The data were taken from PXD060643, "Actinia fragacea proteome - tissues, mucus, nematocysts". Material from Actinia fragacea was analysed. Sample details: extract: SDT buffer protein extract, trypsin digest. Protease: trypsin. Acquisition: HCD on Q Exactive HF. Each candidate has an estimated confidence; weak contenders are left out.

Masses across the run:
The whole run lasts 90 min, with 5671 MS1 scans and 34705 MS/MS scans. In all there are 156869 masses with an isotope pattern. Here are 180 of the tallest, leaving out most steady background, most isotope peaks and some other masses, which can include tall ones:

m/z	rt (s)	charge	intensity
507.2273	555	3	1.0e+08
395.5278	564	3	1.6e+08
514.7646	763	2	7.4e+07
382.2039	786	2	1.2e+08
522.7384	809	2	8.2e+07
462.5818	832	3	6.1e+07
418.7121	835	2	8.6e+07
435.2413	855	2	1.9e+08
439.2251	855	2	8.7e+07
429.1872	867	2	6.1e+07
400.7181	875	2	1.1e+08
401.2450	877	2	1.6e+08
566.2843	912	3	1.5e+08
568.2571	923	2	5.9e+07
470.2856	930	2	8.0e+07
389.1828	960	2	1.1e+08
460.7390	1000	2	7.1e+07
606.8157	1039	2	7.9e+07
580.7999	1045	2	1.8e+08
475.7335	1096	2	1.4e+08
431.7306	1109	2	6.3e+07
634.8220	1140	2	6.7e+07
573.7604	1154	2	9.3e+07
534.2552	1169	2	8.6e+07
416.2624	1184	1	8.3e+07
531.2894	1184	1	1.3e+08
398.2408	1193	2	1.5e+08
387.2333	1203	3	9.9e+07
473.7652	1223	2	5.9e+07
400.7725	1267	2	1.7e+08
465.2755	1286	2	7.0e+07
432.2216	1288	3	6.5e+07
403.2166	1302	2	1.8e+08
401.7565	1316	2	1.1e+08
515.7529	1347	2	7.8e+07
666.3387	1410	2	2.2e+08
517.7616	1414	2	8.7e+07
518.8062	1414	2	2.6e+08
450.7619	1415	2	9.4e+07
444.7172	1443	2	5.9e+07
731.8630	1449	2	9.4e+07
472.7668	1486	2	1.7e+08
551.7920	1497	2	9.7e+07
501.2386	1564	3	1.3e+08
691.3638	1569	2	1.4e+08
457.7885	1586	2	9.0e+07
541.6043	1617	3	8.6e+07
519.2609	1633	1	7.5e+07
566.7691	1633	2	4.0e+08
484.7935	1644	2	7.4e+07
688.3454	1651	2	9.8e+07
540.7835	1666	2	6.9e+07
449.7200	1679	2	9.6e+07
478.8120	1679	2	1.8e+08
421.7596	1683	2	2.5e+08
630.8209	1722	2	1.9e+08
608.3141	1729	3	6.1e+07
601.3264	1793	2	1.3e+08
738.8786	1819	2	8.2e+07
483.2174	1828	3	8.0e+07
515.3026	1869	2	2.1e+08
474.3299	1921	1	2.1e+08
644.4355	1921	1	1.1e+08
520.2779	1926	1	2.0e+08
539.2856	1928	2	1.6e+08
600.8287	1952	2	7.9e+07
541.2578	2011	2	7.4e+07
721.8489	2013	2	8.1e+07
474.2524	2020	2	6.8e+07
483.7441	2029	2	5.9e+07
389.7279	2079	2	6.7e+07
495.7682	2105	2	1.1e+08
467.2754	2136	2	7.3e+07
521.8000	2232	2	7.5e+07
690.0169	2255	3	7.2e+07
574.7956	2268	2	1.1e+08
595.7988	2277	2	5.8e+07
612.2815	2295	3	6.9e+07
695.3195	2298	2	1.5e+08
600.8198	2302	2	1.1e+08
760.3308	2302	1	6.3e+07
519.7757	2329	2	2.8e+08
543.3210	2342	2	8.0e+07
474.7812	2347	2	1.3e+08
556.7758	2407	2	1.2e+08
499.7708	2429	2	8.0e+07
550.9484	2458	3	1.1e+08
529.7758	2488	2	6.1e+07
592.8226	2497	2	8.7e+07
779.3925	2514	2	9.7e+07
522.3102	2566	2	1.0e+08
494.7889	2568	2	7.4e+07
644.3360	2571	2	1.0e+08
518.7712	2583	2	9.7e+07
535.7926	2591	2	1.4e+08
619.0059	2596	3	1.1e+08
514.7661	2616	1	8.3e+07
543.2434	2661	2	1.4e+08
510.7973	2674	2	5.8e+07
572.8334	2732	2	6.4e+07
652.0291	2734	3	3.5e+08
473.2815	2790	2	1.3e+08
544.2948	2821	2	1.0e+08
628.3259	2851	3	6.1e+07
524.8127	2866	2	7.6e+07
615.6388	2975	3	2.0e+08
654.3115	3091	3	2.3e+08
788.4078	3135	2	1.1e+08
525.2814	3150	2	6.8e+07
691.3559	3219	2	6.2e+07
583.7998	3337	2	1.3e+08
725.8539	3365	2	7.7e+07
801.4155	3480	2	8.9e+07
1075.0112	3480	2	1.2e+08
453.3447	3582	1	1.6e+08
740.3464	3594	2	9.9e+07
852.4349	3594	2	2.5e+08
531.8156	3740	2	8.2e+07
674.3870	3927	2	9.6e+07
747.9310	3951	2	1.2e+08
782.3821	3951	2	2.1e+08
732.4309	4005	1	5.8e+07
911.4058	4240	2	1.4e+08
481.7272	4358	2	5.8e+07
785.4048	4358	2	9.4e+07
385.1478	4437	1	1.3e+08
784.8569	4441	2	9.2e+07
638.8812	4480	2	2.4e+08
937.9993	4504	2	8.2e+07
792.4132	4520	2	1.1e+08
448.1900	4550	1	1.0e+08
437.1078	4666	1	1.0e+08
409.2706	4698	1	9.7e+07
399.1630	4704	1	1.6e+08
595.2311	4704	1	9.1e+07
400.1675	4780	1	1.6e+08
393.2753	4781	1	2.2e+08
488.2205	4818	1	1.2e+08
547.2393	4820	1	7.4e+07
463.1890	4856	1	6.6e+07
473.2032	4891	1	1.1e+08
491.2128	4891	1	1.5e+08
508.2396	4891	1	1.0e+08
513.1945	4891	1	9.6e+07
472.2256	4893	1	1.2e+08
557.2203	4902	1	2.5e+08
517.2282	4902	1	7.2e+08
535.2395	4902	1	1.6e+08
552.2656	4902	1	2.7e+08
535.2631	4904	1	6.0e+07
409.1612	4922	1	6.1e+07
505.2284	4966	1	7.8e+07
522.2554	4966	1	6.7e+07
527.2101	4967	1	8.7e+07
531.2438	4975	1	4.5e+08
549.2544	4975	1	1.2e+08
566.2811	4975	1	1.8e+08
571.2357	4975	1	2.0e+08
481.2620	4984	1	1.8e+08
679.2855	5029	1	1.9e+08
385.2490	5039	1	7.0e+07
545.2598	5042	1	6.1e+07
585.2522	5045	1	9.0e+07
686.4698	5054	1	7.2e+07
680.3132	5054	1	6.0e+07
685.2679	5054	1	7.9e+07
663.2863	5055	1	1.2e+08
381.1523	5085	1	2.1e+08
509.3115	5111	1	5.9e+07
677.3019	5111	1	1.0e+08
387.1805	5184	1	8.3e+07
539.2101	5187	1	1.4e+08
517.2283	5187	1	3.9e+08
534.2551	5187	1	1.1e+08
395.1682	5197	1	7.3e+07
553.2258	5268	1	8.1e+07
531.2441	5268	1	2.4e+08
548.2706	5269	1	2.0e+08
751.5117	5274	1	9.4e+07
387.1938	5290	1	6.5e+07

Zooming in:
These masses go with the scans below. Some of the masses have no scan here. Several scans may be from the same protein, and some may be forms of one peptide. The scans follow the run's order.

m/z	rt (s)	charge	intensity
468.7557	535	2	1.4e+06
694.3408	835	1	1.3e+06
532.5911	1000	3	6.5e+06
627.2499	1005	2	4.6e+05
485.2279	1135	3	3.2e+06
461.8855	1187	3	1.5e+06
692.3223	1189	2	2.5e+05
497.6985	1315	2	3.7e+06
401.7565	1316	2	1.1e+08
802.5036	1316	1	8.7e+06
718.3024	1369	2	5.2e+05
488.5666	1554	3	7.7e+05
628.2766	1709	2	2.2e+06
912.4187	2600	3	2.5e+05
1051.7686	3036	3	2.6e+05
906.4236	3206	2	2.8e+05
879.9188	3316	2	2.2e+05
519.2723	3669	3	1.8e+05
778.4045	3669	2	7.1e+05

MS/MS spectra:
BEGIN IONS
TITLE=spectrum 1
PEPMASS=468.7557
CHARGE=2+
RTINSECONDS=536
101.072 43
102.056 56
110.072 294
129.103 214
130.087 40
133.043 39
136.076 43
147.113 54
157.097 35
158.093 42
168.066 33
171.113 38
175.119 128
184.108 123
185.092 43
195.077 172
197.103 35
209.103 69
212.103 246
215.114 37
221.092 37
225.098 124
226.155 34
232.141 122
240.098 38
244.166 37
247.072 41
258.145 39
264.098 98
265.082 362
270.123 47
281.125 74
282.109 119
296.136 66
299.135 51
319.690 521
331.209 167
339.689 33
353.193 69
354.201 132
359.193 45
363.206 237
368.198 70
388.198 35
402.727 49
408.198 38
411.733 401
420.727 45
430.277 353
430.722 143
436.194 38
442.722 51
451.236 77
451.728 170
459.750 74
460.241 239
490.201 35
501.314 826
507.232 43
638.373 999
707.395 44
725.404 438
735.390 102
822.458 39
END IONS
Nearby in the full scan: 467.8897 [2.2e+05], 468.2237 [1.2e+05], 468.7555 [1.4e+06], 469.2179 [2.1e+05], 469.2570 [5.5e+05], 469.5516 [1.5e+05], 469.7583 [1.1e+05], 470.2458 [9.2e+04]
Ions assigned: {"110.072": "imm. H", "129.103": "internal-VG-CO", "157.097": "internal-VG", "158.093": "y1-NH3+", "171.113": "internal-AV", "175.119": "y1+", "184.108": "a2+", "185.092": "internal-PS", "195.077": "b2-NH3+", "197.103": "internal-SH-CO", "209.103": "internal-HA", "212.103": "b2+", "215.114": "y2-NH3+", "225.098": "internal-SH", "232.141": "y2+", "281.125": "b3-H2O+", "282.109": "b3-NH3+", "296.136": "internal-SHA", "299.135": "b3+", "319.690": "y6++", "331.209": "y3+", "354.201": "y7-H2O++", "363.206": "y7++", "402.727": "y8-H2O++", "408.198": "a4+", "411.733": "y8++", "430.277": "y4+", "436.194": "b4+", "459.750": "precursor-H2O++", "460.241": "precursor-NH3++", "490.201": "b5-NH3+", "501.314": "y5+", "507.232": "b5+", "638.373": "y6+", "707.395": "y7-H2O+", "725.404": "y7+", "822.458": "y8+"}
Peptide matches:
- NPSHAVVGR, confident, 99%
Source protein: Melanotransferrin-like (LOC116294813, A0A6P8HPN3, Actinia tenebrosa)

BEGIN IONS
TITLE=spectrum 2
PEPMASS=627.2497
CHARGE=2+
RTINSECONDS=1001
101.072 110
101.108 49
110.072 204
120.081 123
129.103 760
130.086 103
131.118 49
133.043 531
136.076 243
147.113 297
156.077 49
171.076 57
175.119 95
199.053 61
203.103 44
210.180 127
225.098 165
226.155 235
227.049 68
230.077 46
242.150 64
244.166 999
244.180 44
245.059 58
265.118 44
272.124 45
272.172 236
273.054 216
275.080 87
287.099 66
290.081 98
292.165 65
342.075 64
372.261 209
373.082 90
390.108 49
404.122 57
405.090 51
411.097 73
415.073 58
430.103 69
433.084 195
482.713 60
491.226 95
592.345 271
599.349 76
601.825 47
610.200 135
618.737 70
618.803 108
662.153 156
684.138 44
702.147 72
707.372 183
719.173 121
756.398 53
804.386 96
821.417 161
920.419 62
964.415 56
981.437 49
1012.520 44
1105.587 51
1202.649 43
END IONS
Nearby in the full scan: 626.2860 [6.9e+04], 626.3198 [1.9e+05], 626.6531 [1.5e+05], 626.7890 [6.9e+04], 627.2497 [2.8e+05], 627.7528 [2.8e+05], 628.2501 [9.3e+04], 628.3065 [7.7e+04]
Ions assigned: {"101.108": "imm. K", "129.103": "y1-H2O+", "130.086": "y1-NH3+", "133.043": "imm. C(cam)", "136.076": "imm. Y", "147.113": "y1+", "226.155": "y2-H2O+", "230.077": "internal-ND", "244.166": "y2+", "245.059": "a2+", "273.054": "b2+", "275.080": "internal-C(+57.02)N", "287.099": "internal-NDG", "290.081": "internal-EC(+57.02)", "292.165": "internal-YK", "372.261": "y3+", "390.108": "internal-C(+57.02)ND", "404.122": "internal-EC(+57.02)N", "405.090": "a3+", "415.073": "b3-H2O+", "433.084": "b3+", "482.713": "y8-NH3++", "491.226": "y8++", "592.345": "y5+", "618.737": "precursor-NH3++", "662.153": "b5+", "702.147": "b6-NH3+", "707.372": "y6+", "719.173": "b6+", "804.386": "y7-NH3+", "821.417": "y7+", "964.415": "y8-NH3+", "981.437": "y8+"}
Peptide matches:
- C(+39.99)EC(+57.02)NDGYKPK, leaning, 75%
Source protein: Sushi, von Willebrand factor type A, EGF and pentraxin domain-containing protein 1-like (LOC116304347, A0A6P8IUS3, Actinia tenebrosa), if the peptide is right

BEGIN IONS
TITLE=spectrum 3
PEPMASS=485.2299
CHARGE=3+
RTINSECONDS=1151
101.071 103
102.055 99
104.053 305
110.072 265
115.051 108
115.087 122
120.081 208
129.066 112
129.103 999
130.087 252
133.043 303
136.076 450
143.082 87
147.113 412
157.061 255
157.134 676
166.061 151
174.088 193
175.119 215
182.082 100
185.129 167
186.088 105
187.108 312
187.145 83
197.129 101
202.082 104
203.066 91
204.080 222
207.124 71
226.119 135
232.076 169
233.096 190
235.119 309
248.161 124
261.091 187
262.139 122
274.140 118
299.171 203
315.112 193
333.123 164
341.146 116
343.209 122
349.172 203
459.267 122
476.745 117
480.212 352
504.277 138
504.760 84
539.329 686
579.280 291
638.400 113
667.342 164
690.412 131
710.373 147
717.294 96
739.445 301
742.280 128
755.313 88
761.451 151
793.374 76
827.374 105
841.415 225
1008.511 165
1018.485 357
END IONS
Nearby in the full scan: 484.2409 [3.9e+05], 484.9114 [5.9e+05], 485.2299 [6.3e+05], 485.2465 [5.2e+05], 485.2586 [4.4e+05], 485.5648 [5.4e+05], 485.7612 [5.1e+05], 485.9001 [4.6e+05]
Ions assigned: {"101.071": "imm. Q", "104.053": "imm. M", "110.072": "imm. H", "129.103": "y1-H2O+", "130.087": "y1-NH3+", "147.113": "y1+", "174.088": "a2+", "202.082": "b2+", "262.139": "y2+", "341.146": "internal-PQD", "349.172": "y3+", "480.212": "y4+", "579.280": "y5+", "793.374": "y7+", "1018.485": "y9+"}
Peptide matches:
- NSPHPQDVVMSDK, confident, 99%
Source protein: Glycine cleavage system P protein (LOC116297113, A0A6P8I0T1, Actinia tenebrosa)

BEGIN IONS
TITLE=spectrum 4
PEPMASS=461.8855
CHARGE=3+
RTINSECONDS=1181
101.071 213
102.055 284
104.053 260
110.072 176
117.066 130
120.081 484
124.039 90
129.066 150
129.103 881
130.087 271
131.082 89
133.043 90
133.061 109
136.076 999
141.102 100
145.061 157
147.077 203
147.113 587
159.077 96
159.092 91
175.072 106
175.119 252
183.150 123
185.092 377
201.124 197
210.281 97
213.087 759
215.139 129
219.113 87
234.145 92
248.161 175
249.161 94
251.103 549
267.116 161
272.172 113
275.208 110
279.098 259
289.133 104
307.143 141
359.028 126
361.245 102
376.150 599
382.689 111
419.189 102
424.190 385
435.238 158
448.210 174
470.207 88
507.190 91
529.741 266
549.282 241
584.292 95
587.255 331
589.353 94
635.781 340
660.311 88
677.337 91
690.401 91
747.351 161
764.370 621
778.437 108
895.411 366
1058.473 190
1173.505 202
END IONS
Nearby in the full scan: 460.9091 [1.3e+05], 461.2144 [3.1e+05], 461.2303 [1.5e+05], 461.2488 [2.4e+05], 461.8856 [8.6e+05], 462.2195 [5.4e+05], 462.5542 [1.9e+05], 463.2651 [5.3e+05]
Ions assigned: {"101.071": "imm. Q", "104.053": "imm. M", "129.103": "y1-H2O+", "130.087": "y1-NH3+", "133.043": "imm. C(cam)", "136.076": "imm. Y", "147.113": "y1+", "183.150": "a2+", "275.208": "y2+", "376.150": "internal-PDY", "382.689": "y6++", "424.190": "y10+++", "435.238": "y3+", "448.210": "y7++", "507.190": "internal-PDYM", "529.741": "y8++", "549.282": "y4+", "587.255": "y9++", "635.781": "y10++", "660.311": "y5-NH3+", "677.337": "y5+", "747.351": "y6-NH3+", "764.370": "y6+", "895.411": "y7+", "1058.473": "y8+", "1173.505": "y9+"}
Peptide matches:
- LPDYMSQNC(+57.02)KK, confident, 99%
Source protein: Keratinocyte proline-rich protein-like isoform X1 (LOC116291104, A0A6P8HGJ1, Actinia tenebrosa) (or a close relative)

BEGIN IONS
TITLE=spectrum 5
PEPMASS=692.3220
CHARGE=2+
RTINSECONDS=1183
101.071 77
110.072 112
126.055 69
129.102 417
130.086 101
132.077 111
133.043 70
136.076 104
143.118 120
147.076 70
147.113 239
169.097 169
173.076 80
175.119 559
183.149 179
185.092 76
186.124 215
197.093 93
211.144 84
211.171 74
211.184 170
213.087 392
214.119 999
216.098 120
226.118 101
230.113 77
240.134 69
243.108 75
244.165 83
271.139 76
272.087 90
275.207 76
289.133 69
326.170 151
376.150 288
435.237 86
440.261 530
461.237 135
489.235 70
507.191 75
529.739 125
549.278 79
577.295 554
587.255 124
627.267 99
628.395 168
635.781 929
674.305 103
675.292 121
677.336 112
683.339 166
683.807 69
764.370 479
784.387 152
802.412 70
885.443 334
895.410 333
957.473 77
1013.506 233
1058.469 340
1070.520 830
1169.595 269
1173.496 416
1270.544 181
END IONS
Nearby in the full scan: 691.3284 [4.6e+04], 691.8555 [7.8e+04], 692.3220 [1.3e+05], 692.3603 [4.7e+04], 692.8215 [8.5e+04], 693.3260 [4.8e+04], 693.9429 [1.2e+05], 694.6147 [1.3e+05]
Same neutral mass as scan 4, at another charge and at about the same time. The peaks in common include that scan's y5+, y6+, y7+, y8+, y8++, y9+, y9++ and y10++.
Ions assigned: {"101.071": "imm. Q", "129.102": "y1-H2O+", "130.086": "y1-NH3+", "133.043": "imm. C(cam)", "136.076": "imm. Y", "147.113": "y1+", "183.149": "a2+", "211.144": "b2+", "275.207": "y2+", "326.170": "b3+", "376.150": "internal-PDY", "435.237": "y3+", "461.237": "a4+", "489.235": "b4+", "507.191": "internal-PDYM", "529.739": "y8++", "549.278": "y4+", "587.255": "y9++", "627.267": "y10-NH3++", "635.781": "y10++", "677.336": "y5+", "683.807": "precursor-NH3++", "764.370": "y6+", "895.410": "y7+", "1058.469": "y8+", "1173.496": "y9+", "1270.544": "y10+"}
Peptide matches:
- LPDYMSQNC(+57.02)KK, confident, 99%
Source protein: Keratinocyte proline-rich protein-like isoform X1 (LOC116291104, A0A6P8HGJ1, Actinia tenebrosa) (or a close relative)

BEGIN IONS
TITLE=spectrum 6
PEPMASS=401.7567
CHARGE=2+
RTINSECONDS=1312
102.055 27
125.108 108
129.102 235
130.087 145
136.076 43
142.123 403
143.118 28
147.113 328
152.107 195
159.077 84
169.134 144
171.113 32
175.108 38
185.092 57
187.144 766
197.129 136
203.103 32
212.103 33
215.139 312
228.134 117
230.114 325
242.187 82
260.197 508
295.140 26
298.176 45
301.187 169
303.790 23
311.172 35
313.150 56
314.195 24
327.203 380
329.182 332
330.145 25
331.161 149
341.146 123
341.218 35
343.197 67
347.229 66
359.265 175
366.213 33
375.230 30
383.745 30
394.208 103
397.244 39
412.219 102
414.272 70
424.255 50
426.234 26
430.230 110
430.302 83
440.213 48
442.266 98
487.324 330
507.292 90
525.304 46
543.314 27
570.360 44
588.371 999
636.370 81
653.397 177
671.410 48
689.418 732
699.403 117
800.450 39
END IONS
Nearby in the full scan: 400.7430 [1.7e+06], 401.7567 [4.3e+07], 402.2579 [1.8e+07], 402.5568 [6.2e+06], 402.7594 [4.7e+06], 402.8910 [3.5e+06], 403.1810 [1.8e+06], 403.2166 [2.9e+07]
Ions assigned: {"129.102": "y1-H2O+", "130.087": "y1-NH3+", "143.118": "internal-AV-CO", "147.113": "y1+", "159.077": "internal-TG", "171.113": "internal-AV", "175.108": "internal-TT-CO", "185.092": "internal-TT-H2O", "187.144": "a2+", "197.129": "b2-H2O+", "203.103": "internal-TT", "212.103": "internal-TGA-H2O", "215.139": "b2+", "228.134": "internal-GAV", "230.114": "internal-TGA", "242.187": "y2-H2O+", "260.197": "y2+", "298.176": "b3-H2O+", "329.182": "internal-TGAV", "331.161": "internal-TTGA", "341.218": "internal-GAVL", "359.265": "y3+", "426.234": "b5-H2O+", "430.302": "y4+", "487.324": "y5+", "525.304": "b6-H2O+", "543.314": "b6+", "570.360": "y6-H2O+", "588.371": "y6+", "671.410": "y7-H2O+", "689.418": "y7+"}
Peptide matches:
- LTTGAVLK, confident, 99%
Source protein: Melanotransferrin-like (LOC116294813, A0A6P8HPN3, Actinia tenebrosa)

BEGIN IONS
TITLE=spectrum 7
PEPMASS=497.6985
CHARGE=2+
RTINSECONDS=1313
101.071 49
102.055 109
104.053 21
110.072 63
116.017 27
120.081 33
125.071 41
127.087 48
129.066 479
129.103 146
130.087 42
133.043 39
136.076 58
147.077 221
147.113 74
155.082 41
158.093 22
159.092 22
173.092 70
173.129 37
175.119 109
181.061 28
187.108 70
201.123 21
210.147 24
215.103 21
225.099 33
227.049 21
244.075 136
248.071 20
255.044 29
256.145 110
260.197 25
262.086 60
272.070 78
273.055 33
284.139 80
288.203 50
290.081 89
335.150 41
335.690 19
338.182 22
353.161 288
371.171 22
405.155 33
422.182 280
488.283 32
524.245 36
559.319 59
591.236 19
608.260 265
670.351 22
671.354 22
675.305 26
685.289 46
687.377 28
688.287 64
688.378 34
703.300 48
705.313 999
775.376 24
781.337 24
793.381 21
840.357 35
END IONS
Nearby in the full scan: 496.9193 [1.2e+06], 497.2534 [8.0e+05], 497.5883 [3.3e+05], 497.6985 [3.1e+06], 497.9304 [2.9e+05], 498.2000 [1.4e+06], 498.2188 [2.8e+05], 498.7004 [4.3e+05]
Ions assigned: {"102.055": "a1+", "133.043": "imm. C(cam)", "158.093": "y1-NH3+", "159.092": "imm. W", "175.119": "y1+", "248.071": "internal-SC(+57.02)", "256.145": "internal-PW-CO", "262.086": "a2+", "272.070": "b2-H2O+", "284.139": "internal-PW", "290.081": "b2+", "335.150": "y2+", "353.161": "y5++", "371.171": "internal-PWS", "405.155": "y3-NH3+", "422.182": "y3+", "591.236": "y4-NH3+", "608.260": "y4+", "688.287": "y5-NH3+", "705.313": "y5+"}
Peptide matches:
- EC(+57.02)PWSC(+57.02)R, confident, 99%
Source protein: Keratinocyte proline-rich protein-like isoform X1 (LOC116291104, A0A6P8HGJ1, Actinia tenebrosa) (or a close relative)

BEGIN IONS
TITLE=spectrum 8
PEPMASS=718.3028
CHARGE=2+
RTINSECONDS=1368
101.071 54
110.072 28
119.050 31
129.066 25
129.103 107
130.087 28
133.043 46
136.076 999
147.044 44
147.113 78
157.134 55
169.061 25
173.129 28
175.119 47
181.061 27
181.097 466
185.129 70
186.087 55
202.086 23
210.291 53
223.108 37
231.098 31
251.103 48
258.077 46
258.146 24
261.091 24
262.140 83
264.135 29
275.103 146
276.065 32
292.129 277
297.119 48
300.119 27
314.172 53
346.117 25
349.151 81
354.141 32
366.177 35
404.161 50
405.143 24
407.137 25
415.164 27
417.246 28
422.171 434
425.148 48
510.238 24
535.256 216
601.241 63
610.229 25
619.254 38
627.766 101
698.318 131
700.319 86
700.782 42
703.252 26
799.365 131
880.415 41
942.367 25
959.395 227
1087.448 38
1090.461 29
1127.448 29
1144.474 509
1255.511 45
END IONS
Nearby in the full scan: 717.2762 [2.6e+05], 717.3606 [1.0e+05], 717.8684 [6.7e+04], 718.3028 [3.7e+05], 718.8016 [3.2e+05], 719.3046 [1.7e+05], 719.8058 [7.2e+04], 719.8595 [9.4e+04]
Ions assigned: {"101.071": "imm. Q", "129.103": "y1-H2O+", "130.087": "y1-NH3+", "133.043": "imm. C(cam)", "136.076": "imm. Y", "147.113": "y1+", "186.087": "internal-QG", "262.140": "y2+", "264.135": "a2+", "275.103": "b2-NH3+", "276.065": "internal-C(+57.02)N(+0.98)", "292.129": "b2+", "346.117": "internal-GQC(+57.02)", "349.151": "b3+", "404.161": "y3-H2O+", "405.143": "y3-NH3+", "407.137": "internal-C(+57.02)TY-H2O", "422.171": "y3+", "425.148": "internal-C(+57.02)TY", "535.256": "y4+", "627.766": "y10-H2O++", "698.318": "y5+", "799.365": "y6+", "942.367": "y7-NH3+", "959.395": "y7+", "1087.448": "y8+", "1127.448": "y9-NH3+", "1144.474": "y9+", "1255.511": "y10-NH3+"}
Peptide matches:
- YQGQC(+57.02)TYIC(+57.02)N(+0.98)K, confident, 99%
Source protein: Sushi, von Willebrand factor type A, EGF and pentraxin domain-containing protein 1-like (LOC116304347, A0A6P8IUS3, Actinia tenebrosa)

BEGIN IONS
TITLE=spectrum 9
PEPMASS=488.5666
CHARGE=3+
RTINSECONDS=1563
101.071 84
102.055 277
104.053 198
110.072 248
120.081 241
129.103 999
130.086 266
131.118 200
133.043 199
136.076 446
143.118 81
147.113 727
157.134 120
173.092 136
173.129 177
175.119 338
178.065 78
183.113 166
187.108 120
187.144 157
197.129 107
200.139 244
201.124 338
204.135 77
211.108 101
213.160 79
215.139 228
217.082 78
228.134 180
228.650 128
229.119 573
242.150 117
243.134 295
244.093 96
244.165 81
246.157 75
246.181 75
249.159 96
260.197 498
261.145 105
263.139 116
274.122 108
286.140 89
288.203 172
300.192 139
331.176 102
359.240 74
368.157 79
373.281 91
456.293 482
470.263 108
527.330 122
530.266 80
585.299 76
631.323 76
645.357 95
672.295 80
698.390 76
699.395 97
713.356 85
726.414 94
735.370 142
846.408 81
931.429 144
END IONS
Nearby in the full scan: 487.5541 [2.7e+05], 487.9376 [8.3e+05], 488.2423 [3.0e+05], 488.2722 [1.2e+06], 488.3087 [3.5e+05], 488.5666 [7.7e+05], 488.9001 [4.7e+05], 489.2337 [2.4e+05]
Ions assigned: {"102.055": "imm. E", "104.053": "imm. M", "133.043": "imm. C(cam)", "175.119": "y1+", "228.650": "y4++", "246.157": "y2+", "274.122": "b2+", "359.240": "y3+", "456.293": "y4+", "527.330": "y5+", "530.266": "y9++", "931.429": "y8+"}
Peptide matches:
- LC(+57.02)MKDEC(+57.02)APLAR, confident, 99%
Source protein: Sushi, von Willebrand factor type A, EGF and pentraxin domain-containing protein 1-like (LOC116304347, A0A6P8IUS3, Actinia tenebrosa)

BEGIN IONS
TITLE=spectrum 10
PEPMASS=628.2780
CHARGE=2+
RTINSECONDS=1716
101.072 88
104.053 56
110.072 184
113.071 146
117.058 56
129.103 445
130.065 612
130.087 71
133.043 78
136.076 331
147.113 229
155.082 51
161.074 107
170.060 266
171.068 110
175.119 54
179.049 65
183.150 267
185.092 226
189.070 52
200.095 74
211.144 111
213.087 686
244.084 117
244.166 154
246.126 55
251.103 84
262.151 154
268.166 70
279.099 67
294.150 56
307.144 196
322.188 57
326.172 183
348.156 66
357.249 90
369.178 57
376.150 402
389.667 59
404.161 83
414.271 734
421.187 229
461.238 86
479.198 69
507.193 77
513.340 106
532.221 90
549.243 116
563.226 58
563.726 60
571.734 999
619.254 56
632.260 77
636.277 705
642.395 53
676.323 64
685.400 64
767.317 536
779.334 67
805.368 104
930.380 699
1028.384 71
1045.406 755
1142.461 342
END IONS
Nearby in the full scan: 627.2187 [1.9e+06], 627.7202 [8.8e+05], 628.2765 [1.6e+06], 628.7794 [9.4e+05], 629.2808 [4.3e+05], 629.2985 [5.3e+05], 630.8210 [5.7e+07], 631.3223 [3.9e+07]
Relative to scan 5, the neutral mass is about 128.09 Da lighter. Shared peaks include that scan's b2+, b3+ and y1+. Shifted by that mass: scan 5's y3+ to 307.144 (y2+ here), y4+ to 421.187 (y3+ here), y5+ to 549.243 (y4+ here), y6+ to 636.277 (y5+ here), y7+ to 767.317 (y6+ here).
Ions assigned: {"101.072": "imm. Q", "104.053": "imm. M", "129.103": "y1-H2O+", "130.087": "y1-NH3+", "133.043": "imm. C(cam)", "136.076": "imm. Y", "147.113": "y1+", "183.150": "a2+", "185.092": "internal-PD-CO", "211.144": "b2+", "213.087": "internal-PD", "251.103": "internal-DY-CO", "279.099": "internal-DY", "307.144": "y2+", "326.172": "b3+", "376.150": "internal-PDY", "404.161": "y3-NH3+", "421.187": "y3+", "507.193": "internal-PDYM", "532.221": "y4-NH3+", "549.243": "y4+", "563.226": "y9-NH3++", "563.726": "y9-NH3++ isotope", "571.734": "y9++", "619.254": "y5-NH3+", "636.277": "y5+", "767.317": "y6+", "930.380": "y7+", "1028.384": "y8-NH3+", "1045.406": "y8+", "1142.461": "y9+"}
Peptide matches:
- LPDYMSQNC(+57.02)K, confident, 99%
Source protein: Keratinocyte proline-rich protein-like isoform X1 (LOC116291104, A0A6P8HGJ1, Actinia tenebrosa) (or a close relative)

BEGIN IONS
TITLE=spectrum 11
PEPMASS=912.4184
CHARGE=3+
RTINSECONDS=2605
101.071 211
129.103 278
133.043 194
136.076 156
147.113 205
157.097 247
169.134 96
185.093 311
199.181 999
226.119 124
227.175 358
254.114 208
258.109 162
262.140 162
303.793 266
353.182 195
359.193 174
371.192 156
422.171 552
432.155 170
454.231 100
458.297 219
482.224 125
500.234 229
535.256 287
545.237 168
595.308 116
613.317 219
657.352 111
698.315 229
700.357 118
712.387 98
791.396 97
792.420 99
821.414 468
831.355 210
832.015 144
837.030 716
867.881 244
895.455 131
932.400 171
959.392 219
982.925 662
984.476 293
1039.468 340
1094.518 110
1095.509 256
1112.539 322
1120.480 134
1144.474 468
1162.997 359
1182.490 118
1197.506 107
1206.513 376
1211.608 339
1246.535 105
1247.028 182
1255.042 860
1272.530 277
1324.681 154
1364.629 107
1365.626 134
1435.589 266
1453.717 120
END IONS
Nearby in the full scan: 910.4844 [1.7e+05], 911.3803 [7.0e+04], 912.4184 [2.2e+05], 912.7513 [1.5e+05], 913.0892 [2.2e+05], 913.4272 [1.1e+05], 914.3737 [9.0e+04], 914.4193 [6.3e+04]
Against scan 8, this peptide measures about 1299.64 Da heavier. Recurring here: scan 8's y1+, y2+, y3+, y4+, y5+, y7+ and y9+.
Ions assigned: {"101.071": "imm. Q", "129.103": "y1-H2O+", "133.043": "imm. C(cam)", "136.076": "imm. Y", "147.113": "y1+", "157.097": "internal-PS-CO", "185.093": "internal-PS", "199.181": "a2+", "227.175": "b2+", "262.140": "y2+", "422.171": "y3+", "432.155": "internal-PSSC(+57.02)", "535.256": "y4+", "545.237": "internal-PSSC(+57.02)L", "698.315": "y5+", "837.030": "y21+++", "867.881": "y14++", "932.400": "y15++", "959.392": "y7+", "982.925": "y16++", "1039.468": "y17++", "1144.474": "y9+", "1162.997": "y19++", "1197.506": "y20-H2O++", "1206.513": "y20++", "1246.535": "y21-NH3++", "1247.028": "y21-NH3++ isotope", "1255.042": "y21++", "1272.530": "y10+", "1435.589": "y11+"}
Peptide matches:
- LLPSSC(+57.02)LTEGNKYQGQC(+57.02)TYIC(+57.02)N(+0.98)K, confident, 99%
Source protein: Sushi, von Willebrand factor type A, EGF and pentraxin domain-containing protein 1-like (LOC116304347, A0A6P8IUS3, Actinia tenebrosa)

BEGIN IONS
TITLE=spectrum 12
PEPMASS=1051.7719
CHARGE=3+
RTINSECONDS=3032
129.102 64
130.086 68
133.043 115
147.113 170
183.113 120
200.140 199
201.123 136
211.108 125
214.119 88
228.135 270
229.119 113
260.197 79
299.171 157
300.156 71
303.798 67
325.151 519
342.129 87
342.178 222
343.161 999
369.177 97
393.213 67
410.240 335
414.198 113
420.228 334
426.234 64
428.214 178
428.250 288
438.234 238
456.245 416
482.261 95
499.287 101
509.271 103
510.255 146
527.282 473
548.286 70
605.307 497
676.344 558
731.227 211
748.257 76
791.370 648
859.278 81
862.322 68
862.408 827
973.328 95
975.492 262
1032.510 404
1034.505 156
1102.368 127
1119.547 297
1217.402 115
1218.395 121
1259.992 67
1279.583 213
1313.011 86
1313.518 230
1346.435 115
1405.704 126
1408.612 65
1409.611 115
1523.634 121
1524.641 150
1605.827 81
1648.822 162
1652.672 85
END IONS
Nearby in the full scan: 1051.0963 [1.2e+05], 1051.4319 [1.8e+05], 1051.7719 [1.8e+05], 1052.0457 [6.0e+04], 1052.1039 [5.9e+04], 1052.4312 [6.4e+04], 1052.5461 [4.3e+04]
Ions assigned: {"129.102": "y1-H2O+", "130.086": "y1-NH3+", "133.043": "imm. C(cam)", "147.113": "y1+", "200.140": "internal-NI-CO", "201.123": "a2+", "211.108": "b2-H2O+", "214.119": "internal-VN", "228.135": "internal-NI", "229.119": "b2+", "260.197": "y2+", "299.171": "internal-NIA", "300.156": "internal-LAD", "325.151": "b3-H2O+", "342.129": "internal-PED", "343.161": "b3+", "420.228": "y3+", "428.250": "a4+", "438.234": "b4-H2O+", "456.245": "b4+", "499.287": "a5+", "509.271": "b5-H2O+", "510.255": "b5-NH3+", "527.282": "b5+", "548.286": "y4+", "605.307": "y5+", "676.344": "y6+", "731.227": "internal-PEDC(+57.02)ND", "791.370": "y7+", "862.408": "y8+", "975.492": "y9+", "1032.510": "y10+", "1119.547": "y11+", "1279.583": "y12+", "1313.011": "y23++", "1313.518": "y23++ isotope", "1408.612": "y13+", "1409.611": "y13+ isotope", "1523.634": "y14+", "1524.641": "y14+ isotope"}
Peptide matches:
- EVNIAPEDC(+57.02)NDQNEDEC(+57.02)SGLADAGQC(+57.02)LK at M+2, fairly confident, 95%
Source protein: Keratinocyte proline-rich protein-like isoform X1 (LOC116291104, A0A6P8HGJ1, Actinia tenebrosa) (or a close relative)

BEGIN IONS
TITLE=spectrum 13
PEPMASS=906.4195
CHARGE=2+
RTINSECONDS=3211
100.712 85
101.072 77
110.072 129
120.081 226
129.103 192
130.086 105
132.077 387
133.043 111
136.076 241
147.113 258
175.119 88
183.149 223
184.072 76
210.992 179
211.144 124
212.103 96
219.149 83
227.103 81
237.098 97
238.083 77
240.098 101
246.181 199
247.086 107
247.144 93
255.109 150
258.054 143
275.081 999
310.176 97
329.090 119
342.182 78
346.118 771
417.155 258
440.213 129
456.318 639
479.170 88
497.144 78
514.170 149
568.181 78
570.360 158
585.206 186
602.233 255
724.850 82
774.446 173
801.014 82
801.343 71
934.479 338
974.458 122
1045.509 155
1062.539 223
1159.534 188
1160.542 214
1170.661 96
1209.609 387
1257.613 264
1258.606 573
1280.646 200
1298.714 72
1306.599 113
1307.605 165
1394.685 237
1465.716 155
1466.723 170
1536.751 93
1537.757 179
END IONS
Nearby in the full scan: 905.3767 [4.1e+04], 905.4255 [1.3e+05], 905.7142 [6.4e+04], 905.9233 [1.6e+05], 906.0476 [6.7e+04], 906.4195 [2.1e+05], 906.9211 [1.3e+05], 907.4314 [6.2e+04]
Ions assigned: {"101.072": "imm. Q", "120.081": "imm. F", "129.103": "y1-H2O+", "130.086": "y1-NH3+", "133.043": "imm. C(cam)", "147.113": "y1+", "183.149": "internal-PI-CO", "211.144": "internal-PI", "212.103": "internal-NP", "246.181": "y2+", "247.086": "a2+", "258.054": "b2-NH3+", "275.081": "b2+", "329.090": "b3-NH3+", "346.118": "b3+", "417.155": "b4+", "456.318": "y4+", "479.170": "internal-C(+57.02)GFN", "514.170": "b5-NH3+", "570.360": "y5+", "585.206": "b6-NH3+", "602.233": "b6+", "724.850": "y13-NH3++", "774.446": "y7+", "934.479": "y8+", "1045.509": "y9-NH3+", "1062.539": "y9+", "1209.609": "y10+", "1280.646": "y11+", "1394.685": "y12+", "1465.716": "y13+", "1466.723": "y13+ isotope", "1536.751": "y14+", "1537.757": "y14+ isotope"}
Peptide matches:
- NC(+57.02)AANAFQC(+57.02)GFNPIVK at M+1, fairly confident, 90%
Source protein: Chymotrypsin-like protease CTRL-1 (LOC116307728, A0A6P8J2T7, Actinia tenebrosa)

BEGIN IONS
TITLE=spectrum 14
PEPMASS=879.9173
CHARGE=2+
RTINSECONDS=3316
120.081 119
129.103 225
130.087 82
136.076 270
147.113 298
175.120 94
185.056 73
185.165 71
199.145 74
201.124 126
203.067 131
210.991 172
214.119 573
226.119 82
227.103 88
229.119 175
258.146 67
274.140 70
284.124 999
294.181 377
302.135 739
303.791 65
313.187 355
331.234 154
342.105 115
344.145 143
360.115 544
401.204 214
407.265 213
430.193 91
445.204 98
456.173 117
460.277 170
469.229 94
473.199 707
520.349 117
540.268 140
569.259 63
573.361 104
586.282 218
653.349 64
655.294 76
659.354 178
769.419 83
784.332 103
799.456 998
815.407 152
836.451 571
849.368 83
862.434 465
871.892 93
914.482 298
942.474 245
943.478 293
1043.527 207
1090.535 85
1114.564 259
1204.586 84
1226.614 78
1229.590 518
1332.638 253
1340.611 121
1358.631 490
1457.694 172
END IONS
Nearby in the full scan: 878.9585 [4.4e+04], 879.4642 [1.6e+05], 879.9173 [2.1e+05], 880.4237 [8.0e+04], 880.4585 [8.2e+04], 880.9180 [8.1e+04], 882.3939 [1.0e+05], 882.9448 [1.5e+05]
Ions assigned: {"129.103": "y1-H2O+", "130.087": "y1-NH3+", "147.113": "y1+", "185.056": "b2-H2O+", "199.145": "internal-VV", "201.124": "internal-VE-CO", "203.067": "b2+", "227.103": "internal-PE", "229.119": "internal-VE", "274.140": "a3+", "284.124": "b3-H2O+", "302.135": "b3+", "331.234": "y3+", "344.145": "internal-VED", "401.204": "b4+", "460.277": "y4+", "469.229": "internal-PELE", "540.268": "internal-PELEA", "573.361": "y5+", "653.349": "internal-PELEAI", "799.456": "y7+", "914.482": "y8+", "1043.527": "y9+", "1114.564": "y10+", "1229.590": "y11+", "1340.611": "y12-H2O+", "1358.631": "y12+", "1457.694": "y13+"}
Peptide matches:
- DSVVEDAEDPELEAIK, confident, 99%
Source protein: Polyadenylate-binding protein 2-B-like (LOC116297830, A0A6P8I9Y2, Actinia tenebrosa)

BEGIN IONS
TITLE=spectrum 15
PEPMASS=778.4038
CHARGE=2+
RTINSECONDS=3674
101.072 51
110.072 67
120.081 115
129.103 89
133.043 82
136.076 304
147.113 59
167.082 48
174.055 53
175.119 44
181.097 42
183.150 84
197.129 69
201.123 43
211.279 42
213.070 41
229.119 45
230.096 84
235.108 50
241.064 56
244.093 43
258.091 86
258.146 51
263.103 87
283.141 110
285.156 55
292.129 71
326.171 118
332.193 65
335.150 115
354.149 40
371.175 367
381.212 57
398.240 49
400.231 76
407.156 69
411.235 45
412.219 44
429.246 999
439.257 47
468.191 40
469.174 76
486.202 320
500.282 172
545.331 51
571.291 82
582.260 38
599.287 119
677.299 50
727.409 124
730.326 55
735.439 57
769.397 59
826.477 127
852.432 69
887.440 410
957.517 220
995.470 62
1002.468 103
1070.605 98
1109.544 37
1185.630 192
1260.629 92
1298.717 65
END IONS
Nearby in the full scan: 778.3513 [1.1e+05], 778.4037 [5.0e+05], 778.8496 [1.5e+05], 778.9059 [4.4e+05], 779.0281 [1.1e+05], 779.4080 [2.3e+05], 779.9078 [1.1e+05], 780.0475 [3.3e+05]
Ions assigned: {"101.072": "imm. Q", "129.103": "y1-H2O+", "133.043": "a1+", "147.113": "y1+", "201.123": "internal-ID-CO", "229.119": "internal-ID", "230.096": "a2+", "258.091": "b2+", "258.146": "y2-NH3+", "283.141": "internal-PGQ", "326.171": "internal-PID", "332.193": "y3+", "371.175": "b3+", "398.240": "internal-VNLA", "411.235": "y4-H2O+", "412.219": "y4-NH3+", "429.246": "y4+", "439.257": "internal-PIDI", "468.191": "b4-H2O+", "486.202": "b4+", "500.282": "y5+", "571.291": "a5+", "599.287": "b5+", "727.409": "y7+", "730.326": "b6+", "769.397": "precursor-H2O++", "826.477": "y8+", "957.517": "y9+", "1070.605": "y10+", "1109.544": "b10-H2O+", "1185.630": "y11+", "1298.717": "y12+"}
Peptide matches:
- C(+57.02)PIDIMVNLAPGQK, confident, 99%
Source protein: Sushi, von Willebrand factor type A, EGF and pentraxin domain-containing protein 1-like (LOC116304347, A0A6P8IUS3, Actinia tenebrosa)

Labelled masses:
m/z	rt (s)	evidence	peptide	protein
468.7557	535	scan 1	NPSHAVVGR	Melanotransferrin-like (A0A6P8HPN3)
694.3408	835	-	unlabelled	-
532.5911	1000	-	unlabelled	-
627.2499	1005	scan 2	C(+39.99)EC(+57.02)NDGYKPK (uncertain)	Sushi, von Willebrand factor type A, EGF and pentraxin domain-containing protein 1-like (A0A6P8IUS3), if the peptide is right
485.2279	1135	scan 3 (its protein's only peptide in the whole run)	NSPHPQDVVMSDK	Glycine cleavage system P protein (A0A6P8I0T1) (rests on one peptide)
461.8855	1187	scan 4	LPDYMSQNC(+57.02)KK	Keratinocyte proline-rich protein-like isoform X1 (A0A6P8HGJ1) (or a close relative)
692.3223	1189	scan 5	LPDYMSQNC(+57.02)KK	Keratinocyte proline-rich protein-like isoform X1 (A0A6P8HGJ1) (or a close relative)
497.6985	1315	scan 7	EC(+57.02)PWSC(+57.02)R	Keratinocyte proline-rich protein-like isoform X1 (A0A6P8HGJ1) (or a close relative)
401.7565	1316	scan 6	LTTGAVLK	Melanotransferrin-like (A0A6P8HPN3)
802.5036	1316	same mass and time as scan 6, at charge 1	LTTGAVLK	Melanotransferrin-like (A0A6P8HPN3)
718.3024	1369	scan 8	YQGQC(+57.02)TYIC(+57.02)N(+0.98)K	Sushi, von Willebrand factor type A, EGF and pentraxin domain-containing protein 1-like (A0A6P8IUS3)
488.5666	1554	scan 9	LC(+57.02)MKDEC(+57.02)APLAR	Sushi, von Willebrand factor type A, EGF and pentraxin domain-containing protein 1-like (A0A6P8IUS3)
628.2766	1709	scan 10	LPDYMSQNC(+57.02)K	Keratinocyte proline-rich protein-like isoform X1 (A0A6P8HGJ1) (or a close relative)
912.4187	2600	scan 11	LLPSSC(+57.02)LTEGNKYQGQC(+57.02)TYIC(+57.02)N(+0.98)K	Sushi, von Willebrand factor type A, EGF and pentraxin domain-containing protein 1-like (A0A6P8IUS3)
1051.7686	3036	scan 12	EVNIAPEDC(+57.02)NDQNEDEC(+57.02)SGLADAGQC(+57.02)LK at M+2	Keratinocyte proline-rich protein-like isoform X1 (A0A6P8HGJ1) (or a close relative)
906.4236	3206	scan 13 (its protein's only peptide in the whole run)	NC(+57.02)AANAFQC(+57.02)GFNPIVK at M+1	Chymotrypsin-like protease CTRL-1 (A0A6P8J2T7) (rests on one peptide)
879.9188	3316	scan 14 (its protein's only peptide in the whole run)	DSVVEDAEDPELEAIK	Polyadenylate-binding protein 2-B-like (A0A6P8I9Y2) (rests on one peptide)
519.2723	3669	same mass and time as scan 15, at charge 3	C(+57.02)PIDIMVNLAPGQK	Sushi, von Willebrand factor type A, EGF and pentraxin domain-containing protein 1-like (A0A6P8IUS3)
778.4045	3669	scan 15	C(+57.02)PIDIMVNLAPGQK	Sushi, von Willebrand factor type A, EGF and pentraxin domain-containing protein 1-like (A0A6P8IUS3)

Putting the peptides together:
- Scans 1 and 6: 2 peptides of Melanotransferrin-like (LOC116294813, A0A6P8HPN3, Actinia tenebrosa). These scans cover residues 14-21 and 58-66 of its 174 residues.
- Scans 4, 5, 7, 10 and 12: 4 peptides of Keratinocyte proline-rich protein-like isoform X1 (LOC116291104, A0A6P8HGJ1, Actinia tenebrosa). These scans cover residues 60-87, 95-101 and 133-143 of its 375 residues.
- Scans 8, 9, 11 and 15: 4 peptides of Sushi, von Willebrand factor type A, EGF and pentraxin domain-containing protein 1-like (LOC116304347, A0A6P8IUS3, Actinia tenebrosa). These scans cover residues 275-286, 358-380 and 416-429 of its 884 residues. Scan 2 may belong here too.